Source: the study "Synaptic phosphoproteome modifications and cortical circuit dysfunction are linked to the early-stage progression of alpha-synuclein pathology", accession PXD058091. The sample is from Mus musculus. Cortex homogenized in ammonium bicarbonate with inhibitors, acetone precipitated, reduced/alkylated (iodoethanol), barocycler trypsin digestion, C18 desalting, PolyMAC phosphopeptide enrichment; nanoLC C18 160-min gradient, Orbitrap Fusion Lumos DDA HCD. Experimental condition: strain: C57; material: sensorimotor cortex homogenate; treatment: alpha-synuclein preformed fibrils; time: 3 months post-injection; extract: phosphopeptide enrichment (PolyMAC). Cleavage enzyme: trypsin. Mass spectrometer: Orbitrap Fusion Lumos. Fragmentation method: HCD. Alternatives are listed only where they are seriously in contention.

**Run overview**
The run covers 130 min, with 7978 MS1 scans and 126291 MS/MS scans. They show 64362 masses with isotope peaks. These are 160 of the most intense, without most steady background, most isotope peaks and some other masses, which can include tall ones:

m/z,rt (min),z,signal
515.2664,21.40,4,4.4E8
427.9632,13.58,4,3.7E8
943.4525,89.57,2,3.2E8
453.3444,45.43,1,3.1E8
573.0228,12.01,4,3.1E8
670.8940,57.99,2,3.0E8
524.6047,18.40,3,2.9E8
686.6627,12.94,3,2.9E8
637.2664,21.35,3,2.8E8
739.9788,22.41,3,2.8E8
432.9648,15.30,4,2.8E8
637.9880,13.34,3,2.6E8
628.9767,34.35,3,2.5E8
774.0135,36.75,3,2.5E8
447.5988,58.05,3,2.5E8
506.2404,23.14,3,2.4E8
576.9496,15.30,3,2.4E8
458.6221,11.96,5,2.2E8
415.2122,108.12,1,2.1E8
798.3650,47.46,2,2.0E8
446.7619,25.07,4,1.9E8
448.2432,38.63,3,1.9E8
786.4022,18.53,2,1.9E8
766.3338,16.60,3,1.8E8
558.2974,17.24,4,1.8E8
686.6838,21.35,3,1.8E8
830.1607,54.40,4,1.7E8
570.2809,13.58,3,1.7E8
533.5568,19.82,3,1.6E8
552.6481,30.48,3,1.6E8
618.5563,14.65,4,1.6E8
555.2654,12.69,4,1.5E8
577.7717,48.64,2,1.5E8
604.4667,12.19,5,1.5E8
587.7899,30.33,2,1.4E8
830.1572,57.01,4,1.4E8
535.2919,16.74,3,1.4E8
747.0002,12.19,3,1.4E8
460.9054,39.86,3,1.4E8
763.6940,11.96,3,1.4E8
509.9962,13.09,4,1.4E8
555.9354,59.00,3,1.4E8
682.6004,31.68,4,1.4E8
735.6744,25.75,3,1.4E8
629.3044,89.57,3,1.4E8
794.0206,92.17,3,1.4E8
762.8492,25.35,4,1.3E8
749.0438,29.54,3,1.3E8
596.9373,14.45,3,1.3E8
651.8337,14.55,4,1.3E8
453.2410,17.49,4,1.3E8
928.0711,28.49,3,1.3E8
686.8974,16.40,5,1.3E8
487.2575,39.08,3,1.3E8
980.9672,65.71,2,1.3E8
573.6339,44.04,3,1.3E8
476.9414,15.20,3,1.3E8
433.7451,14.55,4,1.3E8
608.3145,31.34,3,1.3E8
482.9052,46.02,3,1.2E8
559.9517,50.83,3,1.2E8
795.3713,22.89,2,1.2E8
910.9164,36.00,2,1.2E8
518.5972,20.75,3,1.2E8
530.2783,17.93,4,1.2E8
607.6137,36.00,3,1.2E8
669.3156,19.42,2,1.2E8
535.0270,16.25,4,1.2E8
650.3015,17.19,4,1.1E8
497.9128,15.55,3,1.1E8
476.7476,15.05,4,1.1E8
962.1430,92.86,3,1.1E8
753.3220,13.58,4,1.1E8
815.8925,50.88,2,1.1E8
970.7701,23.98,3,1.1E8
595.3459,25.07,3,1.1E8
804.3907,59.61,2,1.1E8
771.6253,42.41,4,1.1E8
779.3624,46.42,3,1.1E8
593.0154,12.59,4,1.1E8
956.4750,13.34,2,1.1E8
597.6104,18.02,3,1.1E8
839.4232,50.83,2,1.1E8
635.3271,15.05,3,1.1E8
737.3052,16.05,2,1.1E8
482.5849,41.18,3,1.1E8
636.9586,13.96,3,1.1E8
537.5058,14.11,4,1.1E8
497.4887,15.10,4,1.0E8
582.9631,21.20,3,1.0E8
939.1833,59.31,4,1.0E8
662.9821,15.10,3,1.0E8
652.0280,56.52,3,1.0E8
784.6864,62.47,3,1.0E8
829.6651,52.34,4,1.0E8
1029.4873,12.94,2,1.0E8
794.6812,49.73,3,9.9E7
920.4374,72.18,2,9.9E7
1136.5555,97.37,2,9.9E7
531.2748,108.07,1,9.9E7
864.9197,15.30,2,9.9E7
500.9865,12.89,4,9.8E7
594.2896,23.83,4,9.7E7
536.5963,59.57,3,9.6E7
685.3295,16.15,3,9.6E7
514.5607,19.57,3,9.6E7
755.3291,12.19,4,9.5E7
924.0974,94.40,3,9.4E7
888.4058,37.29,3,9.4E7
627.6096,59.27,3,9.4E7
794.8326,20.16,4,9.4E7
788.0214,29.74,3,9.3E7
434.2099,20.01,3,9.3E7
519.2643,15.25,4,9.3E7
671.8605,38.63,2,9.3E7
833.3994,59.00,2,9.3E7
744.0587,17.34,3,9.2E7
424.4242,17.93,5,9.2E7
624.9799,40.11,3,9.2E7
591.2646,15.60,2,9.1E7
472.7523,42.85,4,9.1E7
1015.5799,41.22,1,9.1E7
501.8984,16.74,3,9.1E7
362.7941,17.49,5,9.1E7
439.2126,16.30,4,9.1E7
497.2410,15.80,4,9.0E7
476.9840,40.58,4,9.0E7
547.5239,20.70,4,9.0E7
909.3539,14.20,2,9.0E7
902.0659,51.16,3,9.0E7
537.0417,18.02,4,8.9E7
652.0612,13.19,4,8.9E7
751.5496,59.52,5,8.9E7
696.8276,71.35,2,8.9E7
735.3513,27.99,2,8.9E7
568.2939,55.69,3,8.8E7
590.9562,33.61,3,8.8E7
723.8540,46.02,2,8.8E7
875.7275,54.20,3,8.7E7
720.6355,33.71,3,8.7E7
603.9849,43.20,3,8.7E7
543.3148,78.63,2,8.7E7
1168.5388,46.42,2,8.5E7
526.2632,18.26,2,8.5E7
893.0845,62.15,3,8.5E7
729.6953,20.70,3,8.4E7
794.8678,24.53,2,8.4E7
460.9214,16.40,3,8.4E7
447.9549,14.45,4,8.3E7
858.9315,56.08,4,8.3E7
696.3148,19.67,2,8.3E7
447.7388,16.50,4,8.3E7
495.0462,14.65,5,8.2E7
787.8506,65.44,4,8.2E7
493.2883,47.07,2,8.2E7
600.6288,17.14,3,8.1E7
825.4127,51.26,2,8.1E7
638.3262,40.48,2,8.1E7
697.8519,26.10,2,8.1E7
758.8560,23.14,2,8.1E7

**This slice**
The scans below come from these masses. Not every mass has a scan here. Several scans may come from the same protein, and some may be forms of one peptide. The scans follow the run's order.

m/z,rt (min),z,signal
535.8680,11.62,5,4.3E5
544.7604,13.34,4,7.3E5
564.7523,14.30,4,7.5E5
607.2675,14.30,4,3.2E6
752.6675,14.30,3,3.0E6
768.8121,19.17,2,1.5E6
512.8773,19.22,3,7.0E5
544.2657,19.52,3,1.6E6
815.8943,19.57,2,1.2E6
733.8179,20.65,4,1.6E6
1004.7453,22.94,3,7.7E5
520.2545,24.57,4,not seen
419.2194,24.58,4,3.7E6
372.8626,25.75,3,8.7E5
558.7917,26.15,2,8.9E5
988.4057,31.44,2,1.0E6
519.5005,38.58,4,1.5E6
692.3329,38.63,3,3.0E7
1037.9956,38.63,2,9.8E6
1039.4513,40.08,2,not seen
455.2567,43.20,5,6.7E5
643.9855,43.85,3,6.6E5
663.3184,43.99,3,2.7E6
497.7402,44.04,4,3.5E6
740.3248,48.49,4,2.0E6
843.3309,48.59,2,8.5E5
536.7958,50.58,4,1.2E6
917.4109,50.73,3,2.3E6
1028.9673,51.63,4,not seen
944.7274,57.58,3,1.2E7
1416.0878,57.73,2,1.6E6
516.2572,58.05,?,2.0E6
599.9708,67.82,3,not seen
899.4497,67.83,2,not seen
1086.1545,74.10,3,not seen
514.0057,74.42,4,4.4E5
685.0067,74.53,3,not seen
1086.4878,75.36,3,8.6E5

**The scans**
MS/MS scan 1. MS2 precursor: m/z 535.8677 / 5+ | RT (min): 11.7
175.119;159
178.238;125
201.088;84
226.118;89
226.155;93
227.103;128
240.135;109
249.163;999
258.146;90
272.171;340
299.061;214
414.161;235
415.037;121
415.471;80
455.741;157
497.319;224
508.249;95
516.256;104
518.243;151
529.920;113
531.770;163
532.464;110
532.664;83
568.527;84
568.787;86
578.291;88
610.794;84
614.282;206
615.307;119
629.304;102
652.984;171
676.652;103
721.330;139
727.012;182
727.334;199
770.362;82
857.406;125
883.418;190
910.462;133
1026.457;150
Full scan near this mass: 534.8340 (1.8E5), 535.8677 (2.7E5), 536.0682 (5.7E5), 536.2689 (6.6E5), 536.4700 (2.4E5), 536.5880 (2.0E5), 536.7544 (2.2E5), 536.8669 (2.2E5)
Annotated peaks: 249.163 y(4)^2+, 272.171 y(2), 414.161 internal PGSGD, 497.319 y(4), 614.282 b(12)^2+, 883.418 b(17)^2+, 175.119 y(1), 455.741 y(9)^2+, 910.462 y(9), 227.103 internal EP, 532.464 precursor-17^5+, 240.135 b(3)-17, 226.155 internal KP, 568.787 y(11)^2+, 201.088 internal EA, 532.664 precursor-17^5+ isotope
Ranked matches: {"KGASREPGEEADKPSPEPGSGDPKPR": "60%"}
Source protein: Opioid growth factor receptor-like protein 1 (Ogfrl1, Q8VE52), if the peptide is right

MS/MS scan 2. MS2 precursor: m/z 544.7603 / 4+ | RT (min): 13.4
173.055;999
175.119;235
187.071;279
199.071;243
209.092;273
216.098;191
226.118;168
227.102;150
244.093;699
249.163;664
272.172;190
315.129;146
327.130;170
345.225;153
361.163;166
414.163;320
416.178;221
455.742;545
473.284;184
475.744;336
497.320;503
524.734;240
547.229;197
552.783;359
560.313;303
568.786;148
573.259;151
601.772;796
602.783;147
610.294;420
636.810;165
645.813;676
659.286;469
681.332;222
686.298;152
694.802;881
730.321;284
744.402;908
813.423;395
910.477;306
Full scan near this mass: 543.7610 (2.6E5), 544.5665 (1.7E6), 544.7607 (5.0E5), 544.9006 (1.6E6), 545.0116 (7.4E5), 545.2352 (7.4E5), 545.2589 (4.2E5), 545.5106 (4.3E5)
Annotated peaks: 249.163 y(4)^2+, 455.742 y(9)^2+, 497.320 y(4), 813.423 y(8), 414.163 internal PGSGD, 910.477 y(9), 209.092 b(2)-18, 175.119 y(1), 272.172 y(2), 227.102 b(2), 568.786 y(11)^2+
Ranked matches: {"EPGEEADKPSPEPGSGDPKPR": "90%"}
Source protein: Opioid growth factor receptor-like protein 1 (Ogfrl1, Q8VE52)

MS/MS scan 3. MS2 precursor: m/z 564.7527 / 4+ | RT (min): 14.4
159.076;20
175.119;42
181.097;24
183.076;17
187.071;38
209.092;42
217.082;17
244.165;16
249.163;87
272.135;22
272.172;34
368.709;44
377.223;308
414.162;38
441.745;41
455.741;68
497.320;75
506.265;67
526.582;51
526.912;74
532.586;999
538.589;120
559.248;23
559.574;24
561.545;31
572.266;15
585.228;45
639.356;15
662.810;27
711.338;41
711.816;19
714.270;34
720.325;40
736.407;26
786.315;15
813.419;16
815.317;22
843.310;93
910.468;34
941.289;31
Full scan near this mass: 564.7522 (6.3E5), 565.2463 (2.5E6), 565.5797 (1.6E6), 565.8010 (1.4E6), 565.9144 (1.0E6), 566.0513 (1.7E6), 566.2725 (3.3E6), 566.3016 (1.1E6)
Relative to scan 2, this peptide measures about 79.97 Da heavier. Shared peaks include scan 2's y(1), y(2), y(4), y(4)^2+, y(8), y(9) and y(9)^2+.
Annotated peaks: 249.163 y(4)^2+, 497.320 y(4), 455.741 y(9)^2+, 209.092 b(2)-18, 175.119 y(1), 910.468 y(9), 272.172 y(2), 813.419 y(8), 572.266 y(16)^3+
Ranked matches: {"EPGEEADKPS[Phospho]PEPGSGDPKPR": "90%"}
Source protein: Opioid growth factor receptor-like protein 1 (Ogfrl1, Q8VE52)

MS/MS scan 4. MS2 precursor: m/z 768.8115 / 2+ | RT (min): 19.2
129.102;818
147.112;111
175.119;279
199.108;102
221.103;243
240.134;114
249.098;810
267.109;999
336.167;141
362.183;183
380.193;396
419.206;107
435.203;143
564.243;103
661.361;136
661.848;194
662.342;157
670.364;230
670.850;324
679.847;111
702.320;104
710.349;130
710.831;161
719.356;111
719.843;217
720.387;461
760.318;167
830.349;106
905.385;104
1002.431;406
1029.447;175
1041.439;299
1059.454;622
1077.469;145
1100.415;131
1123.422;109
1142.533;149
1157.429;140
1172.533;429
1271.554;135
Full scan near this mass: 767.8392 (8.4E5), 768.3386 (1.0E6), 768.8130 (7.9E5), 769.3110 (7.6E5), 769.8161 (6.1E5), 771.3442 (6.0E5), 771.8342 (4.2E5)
Annotated peaks: 267.109 b(2), 249.098 b(2)-18, 1059.454 y(10)-98, 1172.533 y(11)-98, 1002.431 y(9)-98, 380.193 b(3), 175.119 y(1), 362.183 b(3)-18, 435.203 y(3), 1157.429 y(10), 1100.415 y(9), 419.206 b(4)-18, 905.385 y(8)-98, 564.243 y(4)
Ranked matches: {"EHLGPGSS[Phospho]QEMER": "55%", "EHLGPGS[Phospho]SQEMER": "45%"}
Too few site-determining ions to place the modification firmly.
Source protein: Secretogranin-2 (Scg2, Q03517)

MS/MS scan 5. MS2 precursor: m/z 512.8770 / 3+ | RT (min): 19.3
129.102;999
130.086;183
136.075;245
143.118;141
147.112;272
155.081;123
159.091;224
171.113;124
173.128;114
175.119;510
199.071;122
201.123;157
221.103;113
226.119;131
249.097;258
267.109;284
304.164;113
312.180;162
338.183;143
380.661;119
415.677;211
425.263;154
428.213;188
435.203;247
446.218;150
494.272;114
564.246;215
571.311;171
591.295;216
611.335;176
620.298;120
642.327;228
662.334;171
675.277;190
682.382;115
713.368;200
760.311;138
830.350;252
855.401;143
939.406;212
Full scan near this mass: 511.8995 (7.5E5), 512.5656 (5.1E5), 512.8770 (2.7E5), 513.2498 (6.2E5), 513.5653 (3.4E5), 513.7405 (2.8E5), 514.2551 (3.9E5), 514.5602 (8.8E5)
Annotated peaks: 175.119 y(1), 267.109 b(2), 249.097 b(2)-18, 435.203 y(3), 591.295 b(6), 564.246 y(4), 675.277 y(5)-17, 304.164 y(2)
Ranked matches: {"EHLGPGS[Phospho]SQEMER": "55%", "EHLGPGSS[Phospho]QEMER": "40%"}
Too few site-determining ions to place the modification firmly.
Source protein: Secretogranin-2 (Scg2, Q03517)

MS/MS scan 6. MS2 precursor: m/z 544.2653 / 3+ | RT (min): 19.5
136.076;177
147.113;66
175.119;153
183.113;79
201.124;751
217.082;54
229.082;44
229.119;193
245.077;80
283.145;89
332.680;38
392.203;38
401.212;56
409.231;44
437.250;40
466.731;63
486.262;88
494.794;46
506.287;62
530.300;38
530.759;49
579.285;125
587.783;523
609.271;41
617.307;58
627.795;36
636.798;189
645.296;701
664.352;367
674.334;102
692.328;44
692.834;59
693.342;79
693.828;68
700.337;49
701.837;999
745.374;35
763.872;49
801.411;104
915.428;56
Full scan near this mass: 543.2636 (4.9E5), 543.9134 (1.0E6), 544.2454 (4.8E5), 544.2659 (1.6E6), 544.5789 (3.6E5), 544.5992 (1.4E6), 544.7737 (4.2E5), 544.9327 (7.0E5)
Annotated peaks: 701.837 y(11)^2+, 201.124 a(2), 645.296 y(10)^2+, 587.783 y(9)^2+, 229.119 b(2), 175.119 y(1), 466.731 y(7)^2+, 692.834 y(11)-18^2+, 915.428 y(7)-17, 700.337 y(5)-17, 530.759 y(8)^2+
Ranked matches: {"DLLDNQSQEEQRR": "99%"}
Source protein: Eukaryotic translation initiation factor 4 gamma 3 (Eif4g3, Q80XI3)

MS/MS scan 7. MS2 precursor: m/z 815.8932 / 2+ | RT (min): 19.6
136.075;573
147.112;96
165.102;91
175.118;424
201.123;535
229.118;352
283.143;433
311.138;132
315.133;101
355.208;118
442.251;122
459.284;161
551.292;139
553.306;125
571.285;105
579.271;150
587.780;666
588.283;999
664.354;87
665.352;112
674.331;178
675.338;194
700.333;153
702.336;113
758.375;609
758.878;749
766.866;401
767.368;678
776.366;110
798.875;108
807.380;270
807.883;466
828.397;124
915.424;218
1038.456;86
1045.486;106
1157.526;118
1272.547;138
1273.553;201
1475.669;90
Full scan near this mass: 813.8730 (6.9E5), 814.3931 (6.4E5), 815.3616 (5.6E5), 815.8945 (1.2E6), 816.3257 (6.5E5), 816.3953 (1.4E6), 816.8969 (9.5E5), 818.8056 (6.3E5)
The same neutral mass as scan 6, at another charge and at about the same time. Recurring here: that scan's b(2), y(1) and y(9)^2+.
Annotated peaks: 758.878 y(12)^2+ isotope, 587.780 y(9)^2+, 758.375 y(12)^2+, 201.123 a(2), 807.883 precursor-17^2+ isotope, 175.118 y(1), 229.118 b(2), 807.380 precursor-17^2+, 915.424 y(7)-17, 1273.553 y(10)-17 isotope, 700.333 y(5)-17, 579.271 y(9)-17^2+, 1272.547 y(10)-17, 828.397 y(6)-17, 442.251 y(3)-17, 1157.526 y(9)-17
Ranked matches: {"DLLDNQSQEEQRR": "90%"}
Source protein: Eukaryotic translation initiation factor 4 gamma 3 (Eif4g3, Q80XI3)

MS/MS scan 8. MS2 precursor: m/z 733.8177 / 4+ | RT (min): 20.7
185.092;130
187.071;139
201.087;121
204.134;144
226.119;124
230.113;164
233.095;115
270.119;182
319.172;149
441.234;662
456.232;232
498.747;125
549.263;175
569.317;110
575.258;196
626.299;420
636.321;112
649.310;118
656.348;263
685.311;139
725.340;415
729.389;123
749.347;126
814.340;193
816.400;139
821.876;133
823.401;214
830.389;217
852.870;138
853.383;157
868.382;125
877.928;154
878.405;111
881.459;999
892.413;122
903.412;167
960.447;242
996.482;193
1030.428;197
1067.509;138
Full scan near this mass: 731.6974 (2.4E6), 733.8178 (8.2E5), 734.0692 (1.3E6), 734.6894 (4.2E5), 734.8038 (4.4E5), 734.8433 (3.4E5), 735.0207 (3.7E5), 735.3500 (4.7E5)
Annotated peaks: 881.459 y(8), 441.234 y(8)^2+, 656.348 y(6), 456.232 y(4), 1030.428 b(9)-18, 996.482 y(9), 814.340 b(7)-18, 319.172 y(3), 187.071 internal AD, 1067.509 y(10), 749.347 y(14)^2+, 498.747 y(9)^2+, 226.119 internal PQ, 201.087 internal AE, 649.310 y(12)^2+, 233.095 a(2), 569.317 y(5)
Ranked matches: {"EMQDKAESESDGQAEETADPQSLHSGR": "90%"}
Source protein: Eukaryotic translation initiation factor 4 gamma 3 (Eif4g3, Q80XI3)

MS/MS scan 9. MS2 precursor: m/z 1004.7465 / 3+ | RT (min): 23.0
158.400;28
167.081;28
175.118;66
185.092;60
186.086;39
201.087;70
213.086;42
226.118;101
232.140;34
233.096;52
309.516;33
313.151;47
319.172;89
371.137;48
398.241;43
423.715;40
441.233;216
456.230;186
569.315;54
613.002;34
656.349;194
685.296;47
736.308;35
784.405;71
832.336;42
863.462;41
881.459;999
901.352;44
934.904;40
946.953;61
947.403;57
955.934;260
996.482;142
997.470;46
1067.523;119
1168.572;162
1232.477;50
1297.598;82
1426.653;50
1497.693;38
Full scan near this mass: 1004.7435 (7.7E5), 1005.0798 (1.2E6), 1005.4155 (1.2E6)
Relative to scan 8, this peptide measures about 79.98 Da heavier. Recurring here: scan 8's y(3), y(4), y(5), y(6), y(8), y(8)^2+, y(9) and y(10).
Annotated peaks: 881.459 y(8), 441.233 y(8)^2+, 656.349 y(6), 456.230 y(4), 1168.572 y(11), 996.482 y(9), 1067.523 y(10), 226.118 internal PQ, 319.172 y(3), 1297.598 y(12), 784.405 y(7), 201.087 internal AE, 175.118 y(1), 185.092 internal DP-28, 569.315 y(5), 233.096 a(2), 1426.653 y(13), 1232.477 b(11)-98, 371.137 b(3)-18, 313.151 internal PQS, 685.296 b(6)-18, 213.086 internal DP, 186.086 internal GQ, 1497.693 y(14), 232.140 y(2)
Ranked matches: {"EMQDKAESES[Phospho]DGQAEETADPQSLHSGR": "50%", "EMQDKAES[Phospho]ESDGQAEETADPQSLHSGR": "50%"}
Too few site-determining ions to place the modification firmly.
Source protein: Eukaryotic translation initiation factor 4 gamma 3 (Eif4g3, Q80XI3)

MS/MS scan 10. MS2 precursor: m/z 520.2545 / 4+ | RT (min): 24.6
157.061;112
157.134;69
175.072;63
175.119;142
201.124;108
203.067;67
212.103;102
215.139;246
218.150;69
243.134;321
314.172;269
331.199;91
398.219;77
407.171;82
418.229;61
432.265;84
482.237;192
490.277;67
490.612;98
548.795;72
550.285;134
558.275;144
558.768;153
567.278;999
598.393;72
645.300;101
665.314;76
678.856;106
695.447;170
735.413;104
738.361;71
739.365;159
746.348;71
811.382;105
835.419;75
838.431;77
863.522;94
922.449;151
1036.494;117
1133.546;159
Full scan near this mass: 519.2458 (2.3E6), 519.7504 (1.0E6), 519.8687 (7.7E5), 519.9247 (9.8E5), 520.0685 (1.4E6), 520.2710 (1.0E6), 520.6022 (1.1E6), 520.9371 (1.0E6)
Annotated peaks: 314.172 y(3)-17, 331.199 y(3), 418.229 y(4)
Ranked matches: {"VKGRSDPY[Phospho]HATTGPLSPSK": "30%", "VKGRSDPYHATT[Phospho]GPLSPSK": "10%", "VKGRS[Phospho]DPYHATTGPLSPSK": "10%", "VKGRSDPYHAT[Phospho]TGPLSPSK": "5%"}
Too few site-determining ions to place the modification firmly.
Source protein: Gap junction alpha-1 protein (Gja1, P23242), if the peptide is right
Probably mixed in: LEAIPNSGLDHTHR [z=3] - 175.119 y(1), 243.134 b(2), 550.285 y(4), 665.314 y(5), 835.419 y(7), 922.449 y(8), 1036.494 y(9), 1133.546 y(10)

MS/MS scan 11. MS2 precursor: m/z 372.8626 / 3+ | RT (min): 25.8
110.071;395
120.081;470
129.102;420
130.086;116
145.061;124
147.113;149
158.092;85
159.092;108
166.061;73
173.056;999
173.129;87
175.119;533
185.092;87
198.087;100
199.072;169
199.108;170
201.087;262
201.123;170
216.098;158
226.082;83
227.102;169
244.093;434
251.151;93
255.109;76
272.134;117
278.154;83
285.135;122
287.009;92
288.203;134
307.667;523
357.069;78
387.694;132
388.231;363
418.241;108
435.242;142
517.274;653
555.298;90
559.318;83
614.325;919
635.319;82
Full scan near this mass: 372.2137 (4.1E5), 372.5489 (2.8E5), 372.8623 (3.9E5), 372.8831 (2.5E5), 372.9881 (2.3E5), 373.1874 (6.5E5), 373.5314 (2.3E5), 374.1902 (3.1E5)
Annotated peaks: 129.102 y(1)-18, 147.113 y(1), 435.242 y(3), 387.694 y(6)-17^2+, 130.086 y(1)-17, 185.092 a(2)
Ranked matches: {"DPLQDIC[Carbamidomethyl]KK": "85%"}
Source protein: Glucose 1,6-bisphosphate synthase (Pgm2l1, Q8CAA7)

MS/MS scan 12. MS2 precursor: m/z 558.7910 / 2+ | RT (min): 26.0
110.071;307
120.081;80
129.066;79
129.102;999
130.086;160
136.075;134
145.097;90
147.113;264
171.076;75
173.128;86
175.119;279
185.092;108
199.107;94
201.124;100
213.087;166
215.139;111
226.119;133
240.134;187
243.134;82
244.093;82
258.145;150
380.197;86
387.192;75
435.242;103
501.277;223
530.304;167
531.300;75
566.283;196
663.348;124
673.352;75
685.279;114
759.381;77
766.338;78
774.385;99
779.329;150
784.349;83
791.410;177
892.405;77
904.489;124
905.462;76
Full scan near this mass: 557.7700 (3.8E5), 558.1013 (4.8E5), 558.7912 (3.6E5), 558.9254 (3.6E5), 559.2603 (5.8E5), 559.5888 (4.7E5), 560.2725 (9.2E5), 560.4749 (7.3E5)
Annotated peaks: 129.102 y(1)-18, 147.113 y(1), 501.277 y(8)^2+, 791.410 y(6), 213.087 b(2), 130.086 y(1)-17, 904.489 y(7), 663.348 y(5), 185.092 a(2), 435.242 y(3), 774.385 y(6)-17, 531.300 y(4)-17
Ranked matches: {"DPLQDIC[Carbamidomethyl]KK": "99%"}
Source protein: Glucose 1,6-bisphosphate synthase (Pgm2l1, Q8CAA7)

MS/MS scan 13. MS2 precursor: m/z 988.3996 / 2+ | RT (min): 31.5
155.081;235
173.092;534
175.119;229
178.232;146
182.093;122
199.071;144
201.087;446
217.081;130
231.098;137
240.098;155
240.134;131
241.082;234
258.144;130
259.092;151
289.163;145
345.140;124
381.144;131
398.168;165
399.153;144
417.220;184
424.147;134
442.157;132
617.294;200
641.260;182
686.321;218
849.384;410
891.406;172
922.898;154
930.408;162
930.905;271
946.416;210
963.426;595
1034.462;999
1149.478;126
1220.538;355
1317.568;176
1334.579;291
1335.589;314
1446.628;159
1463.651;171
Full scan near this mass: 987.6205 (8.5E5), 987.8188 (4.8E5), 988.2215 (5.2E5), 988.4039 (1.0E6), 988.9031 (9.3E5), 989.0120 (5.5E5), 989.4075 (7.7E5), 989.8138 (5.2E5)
Annotated peaks: 1034.462 y(9)-98, 963.426 y(8)-98, 173.092 internal AE-28, 201.087 internal AE, 849.384 y(7)-98, 1220.538 y(10)-98, 1335.589 y(11)-98 isotope, 1334.579 y(11)-98, 175.119 y(1), 686.321 y(6)-98, 617.294 y(5), 417.220 y(3), 641.260 b(6)-17, 398.168 b(4)-18, 289.163 y(2), 199.071 internal SE-18, 399.153 b(4)-17, 217.081 internal SE, 345.140 internal SEQ, 182.093 b(2)-18
Ranked matches: {"QASEQNWANYS[Phospho]AEQNR": "99%"}
Source protein: Gap junction alpha-1 protein (Gja1, P23242)

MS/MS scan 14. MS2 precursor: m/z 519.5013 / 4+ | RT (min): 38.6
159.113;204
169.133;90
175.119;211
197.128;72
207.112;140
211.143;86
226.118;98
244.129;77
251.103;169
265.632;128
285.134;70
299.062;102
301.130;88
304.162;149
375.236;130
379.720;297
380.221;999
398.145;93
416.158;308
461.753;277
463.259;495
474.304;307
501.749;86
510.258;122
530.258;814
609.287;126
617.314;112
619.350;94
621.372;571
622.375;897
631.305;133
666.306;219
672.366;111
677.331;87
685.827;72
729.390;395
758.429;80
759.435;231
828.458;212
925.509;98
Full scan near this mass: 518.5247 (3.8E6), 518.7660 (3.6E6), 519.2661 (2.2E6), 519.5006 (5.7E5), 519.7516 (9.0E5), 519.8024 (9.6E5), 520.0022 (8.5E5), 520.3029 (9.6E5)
Annotated peaks: 530.258 y(4), 666.306 b(11)^2+, 175.119 y(1), 304.162 y(2), 631.305 y(5), 265.632 y(4)^2+, 609.287 b(10)^2+, 617.314 b(11)-98^2+, 226.118 b(2)-18, 244.129 b(2)
Ranked matches: {"DKS[Phospho]PVREPIDNLTPEER": "90%"}
Source protein: RNA-binding protein 39 (Rbm39, Q8VH51)
Probably mixed in: DYHFVISR [z=2] - 375.236 y(3), 416.158 b(3), 474.304 y(4), 621.372 y(5), 758.429 y(6)

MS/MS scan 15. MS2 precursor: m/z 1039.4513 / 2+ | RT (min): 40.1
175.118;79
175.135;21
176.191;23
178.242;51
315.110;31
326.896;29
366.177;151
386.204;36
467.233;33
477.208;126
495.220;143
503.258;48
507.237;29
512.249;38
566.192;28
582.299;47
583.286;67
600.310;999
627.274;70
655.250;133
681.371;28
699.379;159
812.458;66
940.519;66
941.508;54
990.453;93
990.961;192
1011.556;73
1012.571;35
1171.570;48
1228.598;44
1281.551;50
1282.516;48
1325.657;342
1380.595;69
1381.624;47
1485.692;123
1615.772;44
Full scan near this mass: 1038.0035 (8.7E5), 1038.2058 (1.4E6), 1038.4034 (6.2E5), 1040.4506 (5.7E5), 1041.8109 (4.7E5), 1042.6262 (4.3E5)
Annotated peaks: 600.310 y(6), 1325.657 y(13), 990.961 precursor-98^2+ isotope, 699.379 y(7), 366.177 b(4)-98, 495.220 b(5)-98, 655.250 b(6)-98, 1485.692 y(14), 990.453 precursor-98^2+, 175.118 y(1), 1011.556 y(10), 1380.595 b(13)-98, 583.286 y(6)-17, 940.519 y(9), 812.458 y(8), 1281.551 b(12)-98, 1171.570 y(11), 503.258 y(5), 582.299 y(6)-18, 1228.598 y(12), 315.110 internal C[Carbamidomethyl]PG, 681.371 y(7)-18
Ranked matches: {"[Gln->pyro-Glu]-QGS[Phospho]KEC[Carbamidomethyl]PGC[Carbamidomethyl]AQLVPGPSSR": "99%"}
Source protein: NMDA receptor synaptonuclear signaling and neuronal migration factor (Nsmf, Q99NF2)

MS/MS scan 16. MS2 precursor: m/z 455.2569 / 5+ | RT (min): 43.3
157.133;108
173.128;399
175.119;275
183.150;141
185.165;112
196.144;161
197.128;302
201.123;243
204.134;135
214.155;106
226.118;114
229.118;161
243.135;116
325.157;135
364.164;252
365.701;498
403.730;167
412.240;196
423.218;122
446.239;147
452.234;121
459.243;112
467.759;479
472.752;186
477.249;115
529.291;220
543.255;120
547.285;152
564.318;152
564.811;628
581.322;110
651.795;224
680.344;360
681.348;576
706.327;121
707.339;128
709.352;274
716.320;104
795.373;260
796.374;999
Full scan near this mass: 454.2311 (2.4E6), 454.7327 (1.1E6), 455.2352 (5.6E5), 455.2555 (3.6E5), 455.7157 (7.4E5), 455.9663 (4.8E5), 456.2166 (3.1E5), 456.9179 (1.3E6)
Annotated peaks: 564.811 y(10)^2+, 365.701 y(6)^2+, 467.759 b(9)^2+, 175.119 y(1), 529.291 y(9)^2+, 472.752 y(8)^2+, 403.730 b(8)^2+, 446.239 y(4), 423.218 y(7)^2+, 459.243 b(9)-17^2+
Ranked matches: {"KVAAGHELQPLAIVDQRPSSR": "99%"}
Source protein: Gap junction alpha-1 protein (Gja1, P23242)

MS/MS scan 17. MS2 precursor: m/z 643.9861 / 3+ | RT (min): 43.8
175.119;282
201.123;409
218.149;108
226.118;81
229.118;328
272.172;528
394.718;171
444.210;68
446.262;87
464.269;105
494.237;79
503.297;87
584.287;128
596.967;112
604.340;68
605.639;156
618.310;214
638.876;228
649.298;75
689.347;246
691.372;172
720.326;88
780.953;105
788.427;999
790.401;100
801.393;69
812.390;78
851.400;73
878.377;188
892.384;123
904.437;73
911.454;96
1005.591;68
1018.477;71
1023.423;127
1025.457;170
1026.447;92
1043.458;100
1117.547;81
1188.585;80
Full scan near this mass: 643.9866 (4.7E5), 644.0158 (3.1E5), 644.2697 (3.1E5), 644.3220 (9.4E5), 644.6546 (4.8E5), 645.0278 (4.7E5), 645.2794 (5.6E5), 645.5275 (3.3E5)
Annotated peaks: 788.427 y(7), 175.119 y(1), 878.377 b(8)-18, 691.372 y(6), 394.718 y(7)^2+, 1025.457 b(9)-18, 1043.458 b(9), 1026.447 b(9)-17, 503.297 y(4), 494.237 b(4), 604.340 y(5)
Ranked matches: {"DQHLNNSSFVPSTSLQR": "90%"}
Source protein: Pericentriolar material 1 protein (Pcm1, Q9R0L6)

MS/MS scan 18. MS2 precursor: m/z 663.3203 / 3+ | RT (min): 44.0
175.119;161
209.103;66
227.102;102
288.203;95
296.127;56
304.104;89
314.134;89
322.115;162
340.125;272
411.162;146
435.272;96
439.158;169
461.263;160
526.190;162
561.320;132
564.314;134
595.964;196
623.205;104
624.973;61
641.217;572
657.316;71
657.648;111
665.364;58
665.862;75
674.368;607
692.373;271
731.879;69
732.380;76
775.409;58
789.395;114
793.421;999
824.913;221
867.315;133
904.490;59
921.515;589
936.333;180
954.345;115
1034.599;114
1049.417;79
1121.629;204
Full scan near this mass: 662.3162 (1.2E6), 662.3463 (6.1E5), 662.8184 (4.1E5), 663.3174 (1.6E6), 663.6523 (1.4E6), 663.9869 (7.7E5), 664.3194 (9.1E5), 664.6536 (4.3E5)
Annotated peaks: 793.421 y(6), 674.368 y(11)^2+, 921.515 y(7), 641.217 b(6), 340.125 b(3), 692.373 y(5), 824.913 y(14)^2+, 1121.629 y(9), 595.964 y(15)^3+, 936.333 b(9)-18, 439.158 internal HADD, 526.190 b(5), 322.115 b(3)-18, 175.119 y(1), 461.263 y(7)^2+, 411.162 b(4), 564.314 y(4), 867.315 b(8), 561.320 y(9)^2+, 954.345 b(9), 789.395 y(13)^2+, 1034.599 y(8), 657.648 precursor-17^3+, 623.205 b(6)-18, 227.102 internal PE, 435.272 y(3), 314.134 internal PES, 1049.417 b(10)-18, 732.380 y(12)^2+ isotope, 665.862 y(11)-18^2+ isotope, 657.316 precursor-18^3+, 731.879 y(12)^2+, 209.103 internal HA, 624.973 y(16)^3+, 904.490 y(7)-17, 665.364 y(11)-18^2+, 775.409 y(6)-18, 296.127 internal PES-18
Ranked matches: {"DSHADDPESIKTQELFR": "99%"}
Source protein: Eukaryotic translation initiation factor 4 gamma 3 (Eif4g3, Q80XI3)

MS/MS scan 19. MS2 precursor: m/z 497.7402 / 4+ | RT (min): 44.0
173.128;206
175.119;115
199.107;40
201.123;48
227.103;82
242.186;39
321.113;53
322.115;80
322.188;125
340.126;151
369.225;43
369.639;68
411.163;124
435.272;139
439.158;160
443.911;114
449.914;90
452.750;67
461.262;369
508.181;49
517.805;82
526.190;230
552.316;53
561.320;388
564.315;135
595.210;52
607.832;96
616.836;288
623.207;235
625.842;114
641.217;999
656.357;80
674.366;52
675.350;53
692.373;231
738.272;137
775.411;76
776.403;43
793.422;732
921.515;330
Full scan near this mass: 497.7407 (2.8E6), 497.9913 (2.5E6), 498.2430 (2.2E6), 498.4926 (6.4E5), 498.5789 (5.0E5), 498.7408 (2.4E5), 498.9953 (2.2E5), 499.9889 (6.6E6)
Same neutral mass as scan 18, in a different charge state and at about the same time. Shared peaks include scan 18's y(3), y(4), y(5), y(6), y(7), y(7)^2+, y(9)^2+ and y(11)^2+.
Annotated peaks: 641.217 b(6), 793.422 y(6), 561.320 y(9)^2+, 461.262 y(7)^2+, 921.515 y(7), 616.836 y(10)-18^2+, 623.207 b(6)-18, 692.373 y(5), 526.190 b(5), 173.128 internal SI-28, 439.158 internal HADD, 340.126 b(3), 435.272 y(3), 738.272 b(7), 564.315 y(4), 322.188 y(2), 411.163 b(4), 175.119 y(1), 625.842 y(10)^2+, 449.914 y(11)^3+, 227.103 internal PE, 517.805 y(8)^2+, 322.115 b(3)-18, 775.411 y(6)-18, 369.639 b(7)^2+, 452.750 y(7)-17^2+, 552.316 y(9)-18^2+, 675.350 y(5)-17, 321.113 b(6)^2+, 674.366 y(11)^2+, 508.181 b(5)-18, 201.123 internal SI, 199.107 internal PE-28, 242.186 internal IK
Ranked matches: {"DSHADDPESIKTQELFR": "99%"}
Source protein: Eukaryotic translation initiation factor 4 gamma 3 (Eif4g3, Q80XI3)

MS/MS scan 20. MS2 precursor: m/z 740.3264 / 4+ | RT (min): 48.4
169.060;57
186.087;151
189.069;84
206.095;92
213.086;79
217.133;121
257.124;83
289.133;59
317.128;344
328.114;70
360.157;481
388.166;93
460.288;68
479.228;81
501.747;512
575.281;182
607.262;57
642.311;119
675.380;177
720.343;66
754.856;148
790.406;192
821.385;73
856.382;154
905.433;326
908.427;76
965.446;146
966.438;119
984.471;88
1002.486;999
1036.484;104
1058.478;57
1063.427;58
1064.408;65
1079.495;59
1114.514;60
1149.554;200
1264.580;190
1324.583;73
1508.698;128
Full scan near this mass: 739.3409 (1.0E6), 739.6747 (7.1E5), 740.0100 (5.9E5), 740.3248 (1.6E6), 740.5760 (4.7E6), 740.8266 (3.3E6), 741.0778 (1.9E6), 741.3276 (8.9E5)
Annotated peaks: 1002.486 y(9), 501.747 y(9)^2+, 360.157 internal PFD, 317.128 b(3), 905.433 y(8), 1149.554 y(10), 790.406 y(7), 1264.580 y(11), 575.281 y(10)^2+, 675.380 y(6), 856.382 b(17)-98^2+, 186.087 internal GQ, 754.856 y(13)^2+, 1508.698 y(13), 388.166 b(4), 984.471 y(9)-18, 189.069 b(2), 257.124 internal GQA, 213.086 internal PD, 328.114 internal PDD, 460.288 y(4), 1114.514 y(20)-98^2+, 289.133 a(3)
Ranked matches: {"MGQAGSTIS[Phospho]NSHAQPFDFPDDSQNAKK": "40%", "MGQAGS[Phospho]TISNSHAQPFDFPDDSQNAKK": "20%", "MGQAGSTISNS[Phospho]HAQPFDFPDDSQNAKK": "20%", "MGQAGST[Phospho]ISNSHAQPFDFPDDSQNAKK": "15%"}
Too few site-determining ions to place the modification firmly.
Source protein: Gap junction alpha-1 protein (Gja1, P23242)

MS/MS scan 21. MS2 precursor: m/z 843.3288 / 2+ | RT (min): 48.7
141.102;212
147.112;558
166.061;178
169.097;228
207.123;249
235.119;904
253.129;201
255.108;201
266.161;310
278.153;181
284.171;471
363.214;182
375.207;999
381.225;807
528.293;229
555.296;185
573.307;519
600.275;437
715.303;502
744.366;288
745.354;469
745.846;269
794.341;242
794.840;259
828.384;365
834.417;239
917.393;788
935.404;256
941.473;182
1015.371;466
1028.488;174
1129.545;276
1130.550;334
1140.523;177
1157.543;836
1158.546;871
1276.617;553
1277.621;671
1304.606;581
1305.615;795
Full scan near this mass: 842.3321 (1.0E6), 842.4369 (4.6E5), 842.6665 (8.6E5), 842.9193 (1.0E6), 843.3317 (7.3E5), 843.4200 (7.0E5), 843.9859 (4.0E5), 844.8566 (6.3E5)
Annotated peaks: 375.207 y(3), 147.112 y(1), 573.307 y(5), 1015.371 b(8)-98, 794.840 precursor-98^2+ isotope, 794.341 precursor-98^2+, 555.296 y(5)-18, 278.153 y(2)
Ranked matches: {"S[Phospho]FSRSWS[Phospho]DPTPMK": "35%", "S[Phospho]FS[Phospho]RSWSDPTPMK": "20%", "S[Phospho]FSRS[Phospho]WSDPTPMK": "15%", "SFS[Phospho]RSWS[Phospho]DPTPMK": "10%"}
Too few site-determining ions to place the modification firmly.
Source protein: NMDA receptor synaptonuclear signaling and neuronal migration factor (Nsmf, Q99NF2), if the peptide is right

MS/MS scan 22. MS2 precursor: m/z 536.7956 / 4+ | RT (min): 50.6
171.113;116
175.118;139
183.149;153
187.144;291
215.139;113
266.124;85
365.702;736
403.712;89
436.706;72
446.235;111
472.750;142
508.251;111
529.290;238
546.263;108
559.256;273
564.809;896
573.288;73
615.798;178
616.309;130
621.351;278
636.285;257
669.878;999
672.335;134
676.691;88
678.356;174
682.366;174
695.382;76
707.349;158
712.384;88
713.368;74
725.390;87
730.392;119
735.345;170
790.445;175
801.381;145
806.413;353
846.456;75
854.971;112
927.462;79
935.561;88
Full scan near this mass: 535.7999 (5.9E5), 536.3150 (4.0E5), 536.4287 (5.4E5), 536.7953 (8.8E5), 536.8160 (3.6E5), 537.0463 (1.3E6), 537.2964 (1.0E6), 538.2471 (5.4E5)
Relative to scan 16, the neutral mass is about 128.09 Da lighter. Recurring here: that scan's y(1), y(4), y(6)^2+, y(8)^2+, y(9)^2+ and y(10)^2+. Shifted by that mass, divided by the ion's charge: that scan's b(9)^2+ to 403.712 (b(8)^2+ here).
Annotated peaks: 669.878 y(12)^2+, 564.809 y(10)^2+, 365.702 y(6)^2+, 806.413 b(8), 621.351 y(11)^2+, 529.290 y(9)^2+, 790.445 y(14)^2+, 682.366 y(19)^3+, 678.356 b(7), 472.750 y(8)^2+, 175.118 y(1), 730.392 y(6), 171.113 b(2), 854.971 y(15)^2+, 446.235 y(4), 508.251 internal HELQ, 403.712 b(8)^2+, 712.384 y(6)-18, 725.390 y(13)-17^2+, 266.124 internal AGH, 927.462 y(8)-17, 846.456 y(15)-17^2+, 713.368 y(6)-17
Ranked matches: {"VAAGHELQPLAIVDQRPSSR": "99%"}
Source protein: Gap junction alpha-1 protein (Gja1, P23242)

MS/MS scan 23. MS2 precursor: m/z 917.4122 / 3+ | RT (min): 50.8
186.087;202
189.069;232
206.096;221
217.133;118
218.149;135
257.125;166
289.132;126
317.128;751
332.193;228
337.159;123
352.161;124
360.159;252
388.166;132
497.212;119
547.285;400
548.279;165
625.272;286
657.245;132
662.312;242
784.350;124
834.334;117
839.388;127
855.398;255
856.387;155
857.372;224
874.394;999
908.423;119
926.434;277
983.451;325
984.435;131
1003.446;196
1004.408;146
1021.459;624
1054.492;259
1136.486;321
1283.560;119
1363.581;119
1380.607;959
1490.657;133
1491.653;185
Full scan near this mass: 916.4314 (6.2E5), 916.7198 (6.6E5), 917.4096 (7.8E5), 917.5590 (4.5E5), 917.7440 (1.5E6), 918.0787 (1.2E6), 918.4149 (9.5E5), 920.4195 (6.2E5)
Annotated peaks: 874.394 y(8), 1380.607 y(12), 317.128 b(3), 1021.459 y(9), 547.285 y(5), 1136.486 y(10), 360.159 internal PFD, 662.312 y(6), 189.069 b(2), 332.193 y(3), 857.372 y(8)-17, 186.087 internal GQ, 1003.446 y(9)-18, 1491.653 y(13)-17, 257.125 internal GQA, 856.387 y(8)-18, 218.149 y(2), 1490.657 y(13)-18, 388.166 b(4), 657.245 internal PDDSQN, 289.132 a(3), 337.159 internal HAQ, 1363.581 y(12)-17, 1283.560 y(11)
Ranked matches: {"MGQAGSTISNSHAQPFDFPDDSQNAK": "90%"}
Source protein: Gap junction alpha-1 protein (Gja1, P23242)

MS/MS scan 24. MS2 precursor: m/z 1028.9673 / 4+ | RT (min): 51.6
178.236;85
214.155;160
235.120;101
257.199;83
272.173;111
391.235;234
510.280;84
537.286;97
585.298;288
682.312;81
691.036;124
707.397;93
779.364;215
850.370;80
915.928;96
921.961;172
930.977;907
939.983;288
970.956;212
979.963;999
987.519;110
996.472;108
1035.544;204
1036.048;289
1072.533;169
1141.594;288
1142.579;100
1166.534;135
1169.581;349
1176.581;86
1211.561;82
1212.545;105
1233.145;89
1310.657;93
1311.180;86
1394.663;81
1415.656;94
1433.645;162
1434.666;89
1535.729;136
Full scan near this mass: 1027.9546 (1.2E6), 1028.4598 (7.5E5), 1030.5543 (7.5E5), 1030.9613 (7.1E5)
Annotated peaks: 1169.581 y(9), 585.298 y(9)^2+, 391.235 y(3), 779.364 internal PPFYHH, 1072.533 y(8), 1433.645 y(23)-18^2+, 214.155 a(2), 1166.534 y(19)-98^2+, 1212.545 b(11)-17, 510.280 y(4)-18, 1211.561 b(11)-18, 682.312 internal PFYHH
Ranked matches: {"QIAQSKEDDDVIVNKPHVS[Phospho]DEEEEEPPFYHHPFK": "50%", "QIAQS[Phospho]KEDDDVIVNKPHVSDEEEEEPPFYHHPFK": "10%"}
Too few site-determining ions to place the modification firmly.
Source protein: Protein SON (Son, Q9QX47), if the peptide is right

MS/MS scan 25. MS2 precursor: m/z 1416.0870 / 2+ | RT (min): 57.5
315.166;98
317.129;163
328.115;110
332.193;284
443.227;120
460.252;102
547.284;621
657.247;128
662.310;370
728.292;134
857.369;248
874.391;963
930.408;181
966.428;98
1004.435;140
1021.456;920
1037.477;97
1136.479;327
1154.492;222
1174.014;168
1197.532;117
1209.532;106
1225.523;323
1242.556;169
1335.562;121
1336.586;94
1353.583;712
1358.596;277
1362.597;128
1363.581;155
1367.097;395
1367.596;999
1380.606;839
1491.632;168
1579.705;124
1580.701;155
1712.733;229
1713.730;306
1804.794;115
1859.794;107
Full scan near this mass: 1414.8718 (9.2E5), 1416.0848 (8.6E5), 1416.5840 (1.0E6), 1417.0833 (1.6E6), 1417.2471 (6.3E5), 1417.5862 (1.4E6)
Compared with scan 23, this peptide measures about 80.94 Da heavier. Recurring here: that scan's b(3), y(3), y(5), y(6), y(8), y(9), y(10) and y(12).
Annotated peaks: 1367.596 precursor-98^2+ isotope, 874.391 y(8), 1021.456 y(9), 1380.606 y(12), 1353.583 b(14)-98, 547.284 y(5), 1367.097 precursor-98^2+, 662.310 y(6), 1136.479 y(10), 1225.523 b(13)-98, 1713.730 b(17)-98 isotope, 332.193 y(3), 857.369 y(8)-17, 1712.733 b(17)-98, 1154.492 b(12)-98, 1491.632 y(13)-17, 317.129 b(3), 1363.581 y(12)-17, 1580.701 y(14) isotope, 1004.435 y(9)-17, 1362.597 y(12)-18, 657.247 internal PDDSQN, 1579.705 y(14), 443.227 y(4)-17, 328.115 internal PDD, 1859.794 b(18)-98, 460.252 y(4), 315.166 y(3)-17
Ranked matches: {"MGQAGST[Phospho]ISN[Deamidated]SHAQPFDFPDDSQNAK": "90%"}
Source protein: Gap junction alpha-1 protein (Gja1, P23242)

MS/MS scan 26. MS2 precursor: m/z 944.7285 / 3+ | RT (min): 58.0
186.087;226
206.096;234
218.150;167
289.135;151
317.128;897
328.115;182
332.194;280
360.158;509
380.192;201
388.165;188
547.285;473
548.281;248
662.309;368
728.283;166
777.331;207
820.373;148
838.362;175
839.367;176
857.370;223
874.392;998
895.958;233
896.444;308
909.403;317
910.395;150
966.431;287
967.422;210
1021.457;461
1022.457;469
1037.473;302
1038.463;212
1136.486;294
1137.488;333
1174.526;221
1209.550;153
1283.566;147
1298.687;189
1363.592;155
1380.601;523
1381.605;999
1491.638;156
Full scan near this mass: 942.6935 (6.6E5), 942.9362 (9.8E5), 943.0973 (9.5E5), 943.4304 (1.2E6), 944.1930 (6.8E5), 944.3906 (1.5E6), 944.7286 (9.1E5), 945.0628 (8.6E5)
Annotated peaks: 1381.605 y(12) isotope, 874.392 y(8), 317.128 b(3), 1380.601 y(12), 360.158 internal PFD, 547.285 y(5), 1022.457 y(9) isotope, 1021.457 y(9), 662.309 y(6), 1137.488 b(22)-98^2+, 1136.486 y(10), 332.194 y(3), 186.087 internal GQ, 857.370 y(8)-17, 777.331 y(7), 388.165 b(4), 328.115 internal PDD, 218.150 y(2), 1491.638 y(13)-17, 1363.592 y(12)-17, 289.135 a(3), 1283.566 y(11)
Ranked matches: {"MGQAGST[Phospho]ISN[Deamidated]SHAQPFDFPDDSQNAK via the M+1 peak": "40%", "MGQAGSTISNS[Phospho]HAQPFDFPDDSQNAK via the M+2 peak": "10%", "MGQAGST[Phospho]ISNSHAQPFDFPDDSQNAK via the M+2 peak": "10%", "MGQAGSTIS[Phospho]NSHAQPFDFPDDSQNAK via the M+2 peak": "10%"}
Source protein: Gap junction alpha-1 protein (Gja1, P23242), if the peptide is right

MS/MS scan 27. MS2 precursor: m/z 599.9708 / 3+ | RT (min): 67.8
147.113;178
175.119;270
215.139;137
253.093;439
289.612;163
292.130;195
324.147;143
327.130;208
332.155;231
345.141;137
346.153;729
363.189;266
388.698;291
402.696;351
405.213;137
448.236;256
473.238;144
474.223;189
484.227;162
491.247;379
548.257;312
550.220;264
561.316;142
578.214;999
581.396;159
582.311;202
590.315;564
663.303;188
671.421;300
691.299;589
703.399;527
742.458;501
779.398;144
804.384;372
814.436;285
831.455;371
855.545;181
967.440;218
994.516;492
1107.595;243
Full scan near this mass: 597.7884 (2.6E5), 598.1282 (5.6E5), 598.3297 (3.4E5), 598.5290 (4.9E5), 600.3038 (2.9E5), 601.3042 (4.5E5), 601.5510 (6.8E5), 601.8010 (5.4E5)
Annotated peaks: 578.214 b(5), 346.153 b(6)^2+, 691.299 b(6), 590.315 y(5), 703.399 y(6), 994.516 y(8), 253.093 b(2), 491.247 y(4), 804.384 b(7), 831.455 y(7), 402.696 b(7)^2+, 548.257 b(9)^2+, 814.436 y(7)-17, 363.189 y(3), 550.220 a(5), 967.440 b(8), 327.130 internal QSE-18, 292.130 internal YQ, 474.223 y(4)-17, 663.303 a(6), 147.113 y(1), 289.612 b(5)^2+, 484.227 b(8)^2+, 473.238 y(4)-18, 345.141 internal QSE, 405.213 internal LYQ
Ranked matches: {"DHMGHLLYQLVQSEK": "99%"}
Source protein: Eukaryotic translation initiation factor 4 gamma 3 (Eif4g3, Q80XI3)

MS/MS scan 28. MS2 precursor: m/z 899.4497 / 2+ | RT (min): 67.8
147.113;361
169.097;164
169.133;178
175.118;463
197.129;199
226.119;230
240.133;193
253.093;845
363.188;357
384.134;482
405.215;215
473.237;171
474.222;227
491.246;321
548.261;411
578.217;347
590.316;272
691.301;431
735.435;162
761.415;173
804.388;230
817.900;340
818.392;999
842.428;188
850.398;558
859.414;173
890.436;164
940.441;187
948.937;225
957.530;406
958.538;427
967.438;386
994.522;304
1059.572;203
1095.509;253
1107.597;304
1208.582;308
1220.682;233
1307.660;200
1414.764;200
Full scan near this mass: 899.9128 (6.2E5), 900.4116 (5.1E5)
Same neutral mass as scan 27, at another charge and at about the same time. Shared peaks include that scan's b(7), b(8), b(9)^2+, y(1), y(3), y(4), y(5) and y(8).
Annotated peaks: 253.093 b(2), 384.134 b(3), 691.301 b(6), 548.261 b(9)^2+, 967.438 b(8), 147.113 y(1), 363.188 y(3), 578.217 b(5), 817.900 b(14)-17^2+, 491.246 y(4), 1208.582 b(10), 994.522 y(8), 1107.597 y(9), 590.316 y(5), 1095.509 b(9), 1220.682 y(10), 804.388 b(7), 474.222 y(4)-17, 405.215 internal LYQ, 1307.660 b(11), 1414.764 y(12), 473.237 y(4)-18, 890.436 precursor-18^2+
Ranked matches: {"DHMGHLLYQLVQSEK": "99%"}
Source protein: Eukaryotic translation initiation factor 4 gamma 3 (Eif4g3, Q80XI3)

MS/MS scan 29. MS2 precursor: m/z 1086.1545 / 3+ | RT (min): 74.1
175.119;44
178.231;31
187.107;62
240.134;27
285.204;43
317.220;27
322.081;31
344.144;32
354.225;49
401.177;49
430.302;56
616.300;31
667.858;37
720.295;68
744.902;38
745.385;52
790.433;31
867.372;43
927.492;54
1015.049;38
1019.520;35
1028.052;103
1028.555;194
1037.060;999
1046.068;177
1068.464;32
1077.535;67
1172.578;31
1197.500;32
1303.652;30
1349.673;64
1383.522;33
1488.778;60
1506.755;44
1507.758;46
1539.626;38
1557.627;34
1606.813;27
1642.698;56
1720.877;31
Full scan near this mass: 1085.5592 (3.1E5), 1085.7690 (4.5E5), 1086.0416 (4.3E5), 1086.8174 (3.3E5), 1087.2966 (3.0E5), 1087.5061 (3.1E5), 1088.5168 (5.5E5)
Annotated peaks: 720.295 b(6), 1488.778 y(15)-98, 430.302 y(4), 927.492 y(9), 401.177 b(3), 867.372 b(7), 1539.626 b(14)-18, 744.902 y(15)-98^2+, 667.858 y(13)-98^2+, 1557.627 b(14), 1383.522 b(12), 1197.500 b(10), 790.433 y(8), 322.081 internal PGS[Phospho], 317.220 y(3)
Ranked matches: {"REDGFDFSNEADSSIPGS[Phospho]PIQHGSTDLGIK": "90%"}
Source protein: Isoform 2 of Hyccin 2 (Hycc2, Q8C729-2)

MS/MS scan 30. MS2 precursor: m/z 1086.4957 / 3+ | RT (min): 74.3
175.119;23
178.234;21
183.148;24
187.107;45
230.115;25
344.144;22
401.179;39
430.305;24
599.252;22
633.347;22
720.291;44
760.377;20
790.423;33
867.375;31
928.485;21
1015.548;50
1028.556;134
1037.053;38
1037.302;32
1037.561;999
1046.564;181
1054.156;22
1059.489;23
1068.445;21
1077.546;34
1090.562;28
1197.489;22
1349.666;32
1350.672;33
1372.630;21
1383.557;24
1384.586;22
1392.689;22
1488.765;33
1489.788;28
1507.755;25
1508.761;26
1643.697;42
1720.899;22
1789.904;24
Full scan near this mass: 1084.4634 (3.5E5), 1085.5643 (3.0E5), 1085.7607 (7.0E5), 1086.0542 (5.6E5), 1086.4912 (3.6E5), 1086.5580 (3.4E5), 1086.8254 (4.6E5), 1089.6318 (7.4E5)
Annotated peaks: 1037.561 y(10)-18, 720.291 b(6), 401.179 b(3), 790.423 y(8), 1488.765 y(15)-98, 867.375 b(7), 430.305 y(4), 1383.557 b(12), 1197.489 b(10), 599.252 b(10)^2+, 633.347 y(12)^2+, 1068.445 b(9)
Ranked matches: {"REDGFDFSNEADSSIPGS[Phospho]PIQHGSTDLGIK via the M+1 peak": "70%", "REDGFDFSNEADSS[Phospho]IPGSPIQHGSTDLGIK via the M+1 peak": "10%", "REDGFDFSNEADS[Phospho]SIPGSPIQHGSTDLGIK via the M+1 peak": "5%"}
Too few site-determining ions to place the modification firmly.
Source protein: Isoform 2 of Hyccin 2 (Hycc2, Q8C729-2)

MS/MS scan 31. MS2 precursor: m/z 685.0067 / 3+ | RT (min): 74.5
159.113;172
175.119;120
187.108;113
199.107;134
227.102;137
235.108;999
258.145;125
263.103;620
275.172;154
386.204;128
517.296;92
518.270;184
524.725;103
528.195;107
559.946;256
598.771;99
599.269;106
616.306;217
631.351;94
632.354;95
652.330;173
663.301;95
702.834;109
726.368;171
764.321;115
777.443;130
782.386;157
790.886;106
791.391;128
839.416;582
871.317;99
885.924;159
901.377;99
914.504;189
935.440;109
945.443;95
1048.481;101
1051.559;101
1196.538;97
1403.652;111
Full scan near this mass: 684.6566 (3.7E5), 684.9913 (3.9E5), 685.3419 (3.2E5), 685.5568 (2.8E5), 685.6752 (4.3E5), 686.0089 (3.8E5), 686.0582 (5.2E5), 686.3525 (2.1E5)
Annotated peaks: 235.108 a(2), 263.103 b(2), 839.416 y(14)^2+, 559.946 y(14)^3+, 914.504 y(7), 726.368 y(12)^2+, 782.386 y(13)-17^2+, 275.172 y(2), 227.102 internal PE, 199.107 internal PE-28, 777.443 y(6), 791.391 y(13)^2+ isotope, 386.204 y(3)-18, 258.145 y(2)-17, 528.195 internal PEGED, 790.886 y(13)^2+, 1051.559 y(8), 945.443 b(16)-17^2+, 517.296 y(4)
Ranked matches: {"DFLPEGEDVHHFLLEQK": "99%"}
Source protein: Eukaryotic translation initiation factor 4 gamma 3 (Eif4g3, Q80XI3)

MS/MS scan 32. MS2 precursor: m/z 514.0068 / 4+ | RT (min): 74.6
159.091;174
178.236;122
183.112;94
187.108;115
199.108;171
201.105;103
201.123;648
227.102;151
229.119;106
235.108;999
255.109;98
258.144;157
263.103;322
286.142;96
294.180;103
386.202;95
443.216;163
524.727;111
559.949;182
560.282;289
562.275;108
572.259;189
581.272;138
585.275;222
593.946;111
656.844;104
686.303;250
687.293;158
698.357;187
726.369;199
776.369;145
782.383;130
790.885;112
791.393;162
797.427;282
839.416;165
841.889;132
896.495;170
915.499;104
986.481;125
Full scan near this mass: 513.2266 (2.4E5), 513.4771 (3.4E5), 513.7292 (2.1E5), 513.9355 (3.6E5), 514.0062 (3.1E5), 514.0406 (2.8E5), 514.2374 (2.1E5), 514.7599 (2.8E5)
The same neutral mass as scan 31, in a different charge state and at about the same time. The peaks in common include that scan's b(2), y(12)^2+, y(13)^2+, y(14)^2+ and y(14)^3+.
Annotated peaks: 235.108 a(2), 263.103 b(2), 560.282 y(14)^3+ isotope, 726.369 y(12)^2+, 559.949 y(14)^3+, 896.495 y(7)-18, 839.416 y(14)^2+, 791.393 y(13)^2+ isotope, 258.144 y(2)-17, 782.383 y(13)-17^2+, 790.885 y(13)^2+, 386.202 y(3)-18
Ranked matches: {"DFLPEGEDVHHFLLEQK": "90%"}
Source protein: Eukaryotic translation initiation factor 4 gamma 3 (Eif4g3, Q80XI3)

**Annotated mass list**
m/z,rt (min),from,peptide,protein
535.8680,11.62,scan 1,KGASREPGEEADKPSPEPGSGDPKPR (uncertain),"Ogfrl1, if the peptide is right"
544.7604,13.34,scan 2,EPGEEADKPSPEPGSGDPKPR,Ogfrl1
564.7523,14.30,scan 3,EPGEEADKPS[Phospho]PEPGSGDPKPR,Ogfrl1
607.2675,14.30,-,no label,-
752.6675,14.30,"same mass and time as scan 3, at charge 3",EPGEEADKPS[Phospho]PEPGSGDPKPR,Ogfrl1
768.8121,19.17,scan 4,EHLGPGSS[Phospho]QEMER (site uncertain),Scg2
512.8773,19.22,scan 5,EHLGPGS[Phospho]SQEMER (site uncertain),Scg2
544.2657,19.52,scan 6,DLLDNQSQEEQRR,Eif4g3
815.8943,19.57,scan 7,DLLDNQSQEEQRR,Eif4g3
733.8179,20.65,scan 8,EMQDKAESESDGQAEETADPQSLHSGR,Eif4g3
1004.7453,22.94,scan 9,EMQDKAESES[Phospho]DGQAEETADPQSLHSGR (site uncertain),Eif4g3
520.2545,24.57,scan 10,VKGRSDPY[Phospho]HATTGPLSPSK (only a guess),"Gja1, if the peptide is right"
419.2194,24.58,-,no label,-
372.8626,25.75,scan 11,DPLQDIC[Carbamidomethyl]KK,Pgm2l1
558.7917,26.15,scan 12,DPLQDIC[Carbamidomethyl]KK,Pgm2l1
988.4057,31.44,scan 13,QASEQNWANYS[Phospho]AEQNR,Gja1
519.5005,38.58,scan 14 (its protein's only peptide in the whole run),DKS[Phospho]PVREPIDNLTPEER,Rbm39 (rests on one peptide)
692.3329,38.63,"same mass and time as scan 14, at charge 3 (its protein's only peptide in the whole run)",DKS[Phospho]PVREPIDNLTPEER,Rbm39 (rests on one peptide)
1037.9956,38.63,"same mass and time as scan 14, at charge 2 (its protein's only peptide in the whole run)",DKS[Phospho]PVREPIDNLTPEER,Rbm39 (rests on one peptide)
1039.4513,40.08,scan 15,[Gln->pyro-Glu]-QGS[Phospho]KEC[Carbamidomethyl]PGC[Carbamidomethyl]AQLVPGPSSR,Nsmf
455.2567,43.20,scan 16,KVAAGHELQPLAIVDQRPSSR,Gja1
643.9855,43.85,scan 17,DQHLNNSSFVPSTSLQR,Pcm1
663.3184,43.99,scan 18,DSHADDPESIKTQELFR,Eif4g3
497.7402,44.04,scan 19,DSHADDPESIKTQELFR,Eif4g3
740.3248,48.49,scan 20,MGQAGSTIS[Phospho]NSHAQPFDFPDDSQNAKK (site uncertain),Gja1
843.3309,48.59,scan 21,S[Phospho]FSRSWS[Phospho]DPTPMK (only a guess),"Nsmf, if the peptide is right"
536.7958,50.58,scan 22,VAAGHELQPLAIVDQRPSSR,Gja1
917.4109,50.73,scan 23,MGQAGSTISNSHAQPFDFPDDSQNAK,Gja1
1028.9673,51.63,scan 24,QIAQSKEDDDVIVNKPHVS[Phospho]DEEEEEPPFYHHPFK (uncertain),"Son, if the peptide is right"
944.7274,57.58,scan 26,MGQAGST[Phospho]ISN[Deamidated]SHAQPFDFPDDSQNAK via the M+1 peak (only a guess),"Gja1, if the peptide is right"
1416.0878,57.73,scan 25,MGQAGST[Phospho]ISN[Deamidated]SHAQPFDFPDDSQNAK,Gja1
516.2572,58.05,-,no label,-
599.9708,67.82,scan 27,DHMGHLLYQLVQSEK,Eif4g3
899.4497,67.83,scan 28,DHMGHLLYQLVQSEK,Eif4g3
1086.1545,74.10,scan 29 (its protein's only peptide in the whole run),REDGFDFSNEADSSIPGS[Phospho]PIQHGSTDLGIK,Hycc2 (rests on one peptide)
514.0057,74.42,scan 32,DFLPEGEDVHHFLLEQK,Eif4g3
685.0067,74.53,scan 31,DFLPEGEDVHHFLLEQK,Eif4g3
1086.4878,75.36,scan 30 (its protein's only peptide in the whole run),REDGFDFSNEADSSIPGS[Phospho]PIQHGSTDLGIK via the M+1 peak (site uncertain),Hycc2 (rests on one peptide)

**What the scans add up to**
- Scans 6, 7, 8, 9, 18, 19, 27, 28, 31 and 32: 5 peptides of Eukaryotic translation initiation factor 4 gamma 3 (Eif4g3, Q80XI3). These scans cover residues 463-489, 735-751, 1153-1165, 1269-1283 and 1379-1395 of its 1579 residues.
- Scans 13, 16, 20, 22, 23 and 25: 5 peptides of Gap junction alpha-1 protein (Gja1, P23242). These scans cover residues 304-366 of its 382 residues. Scans 10 and 26 may belong here too.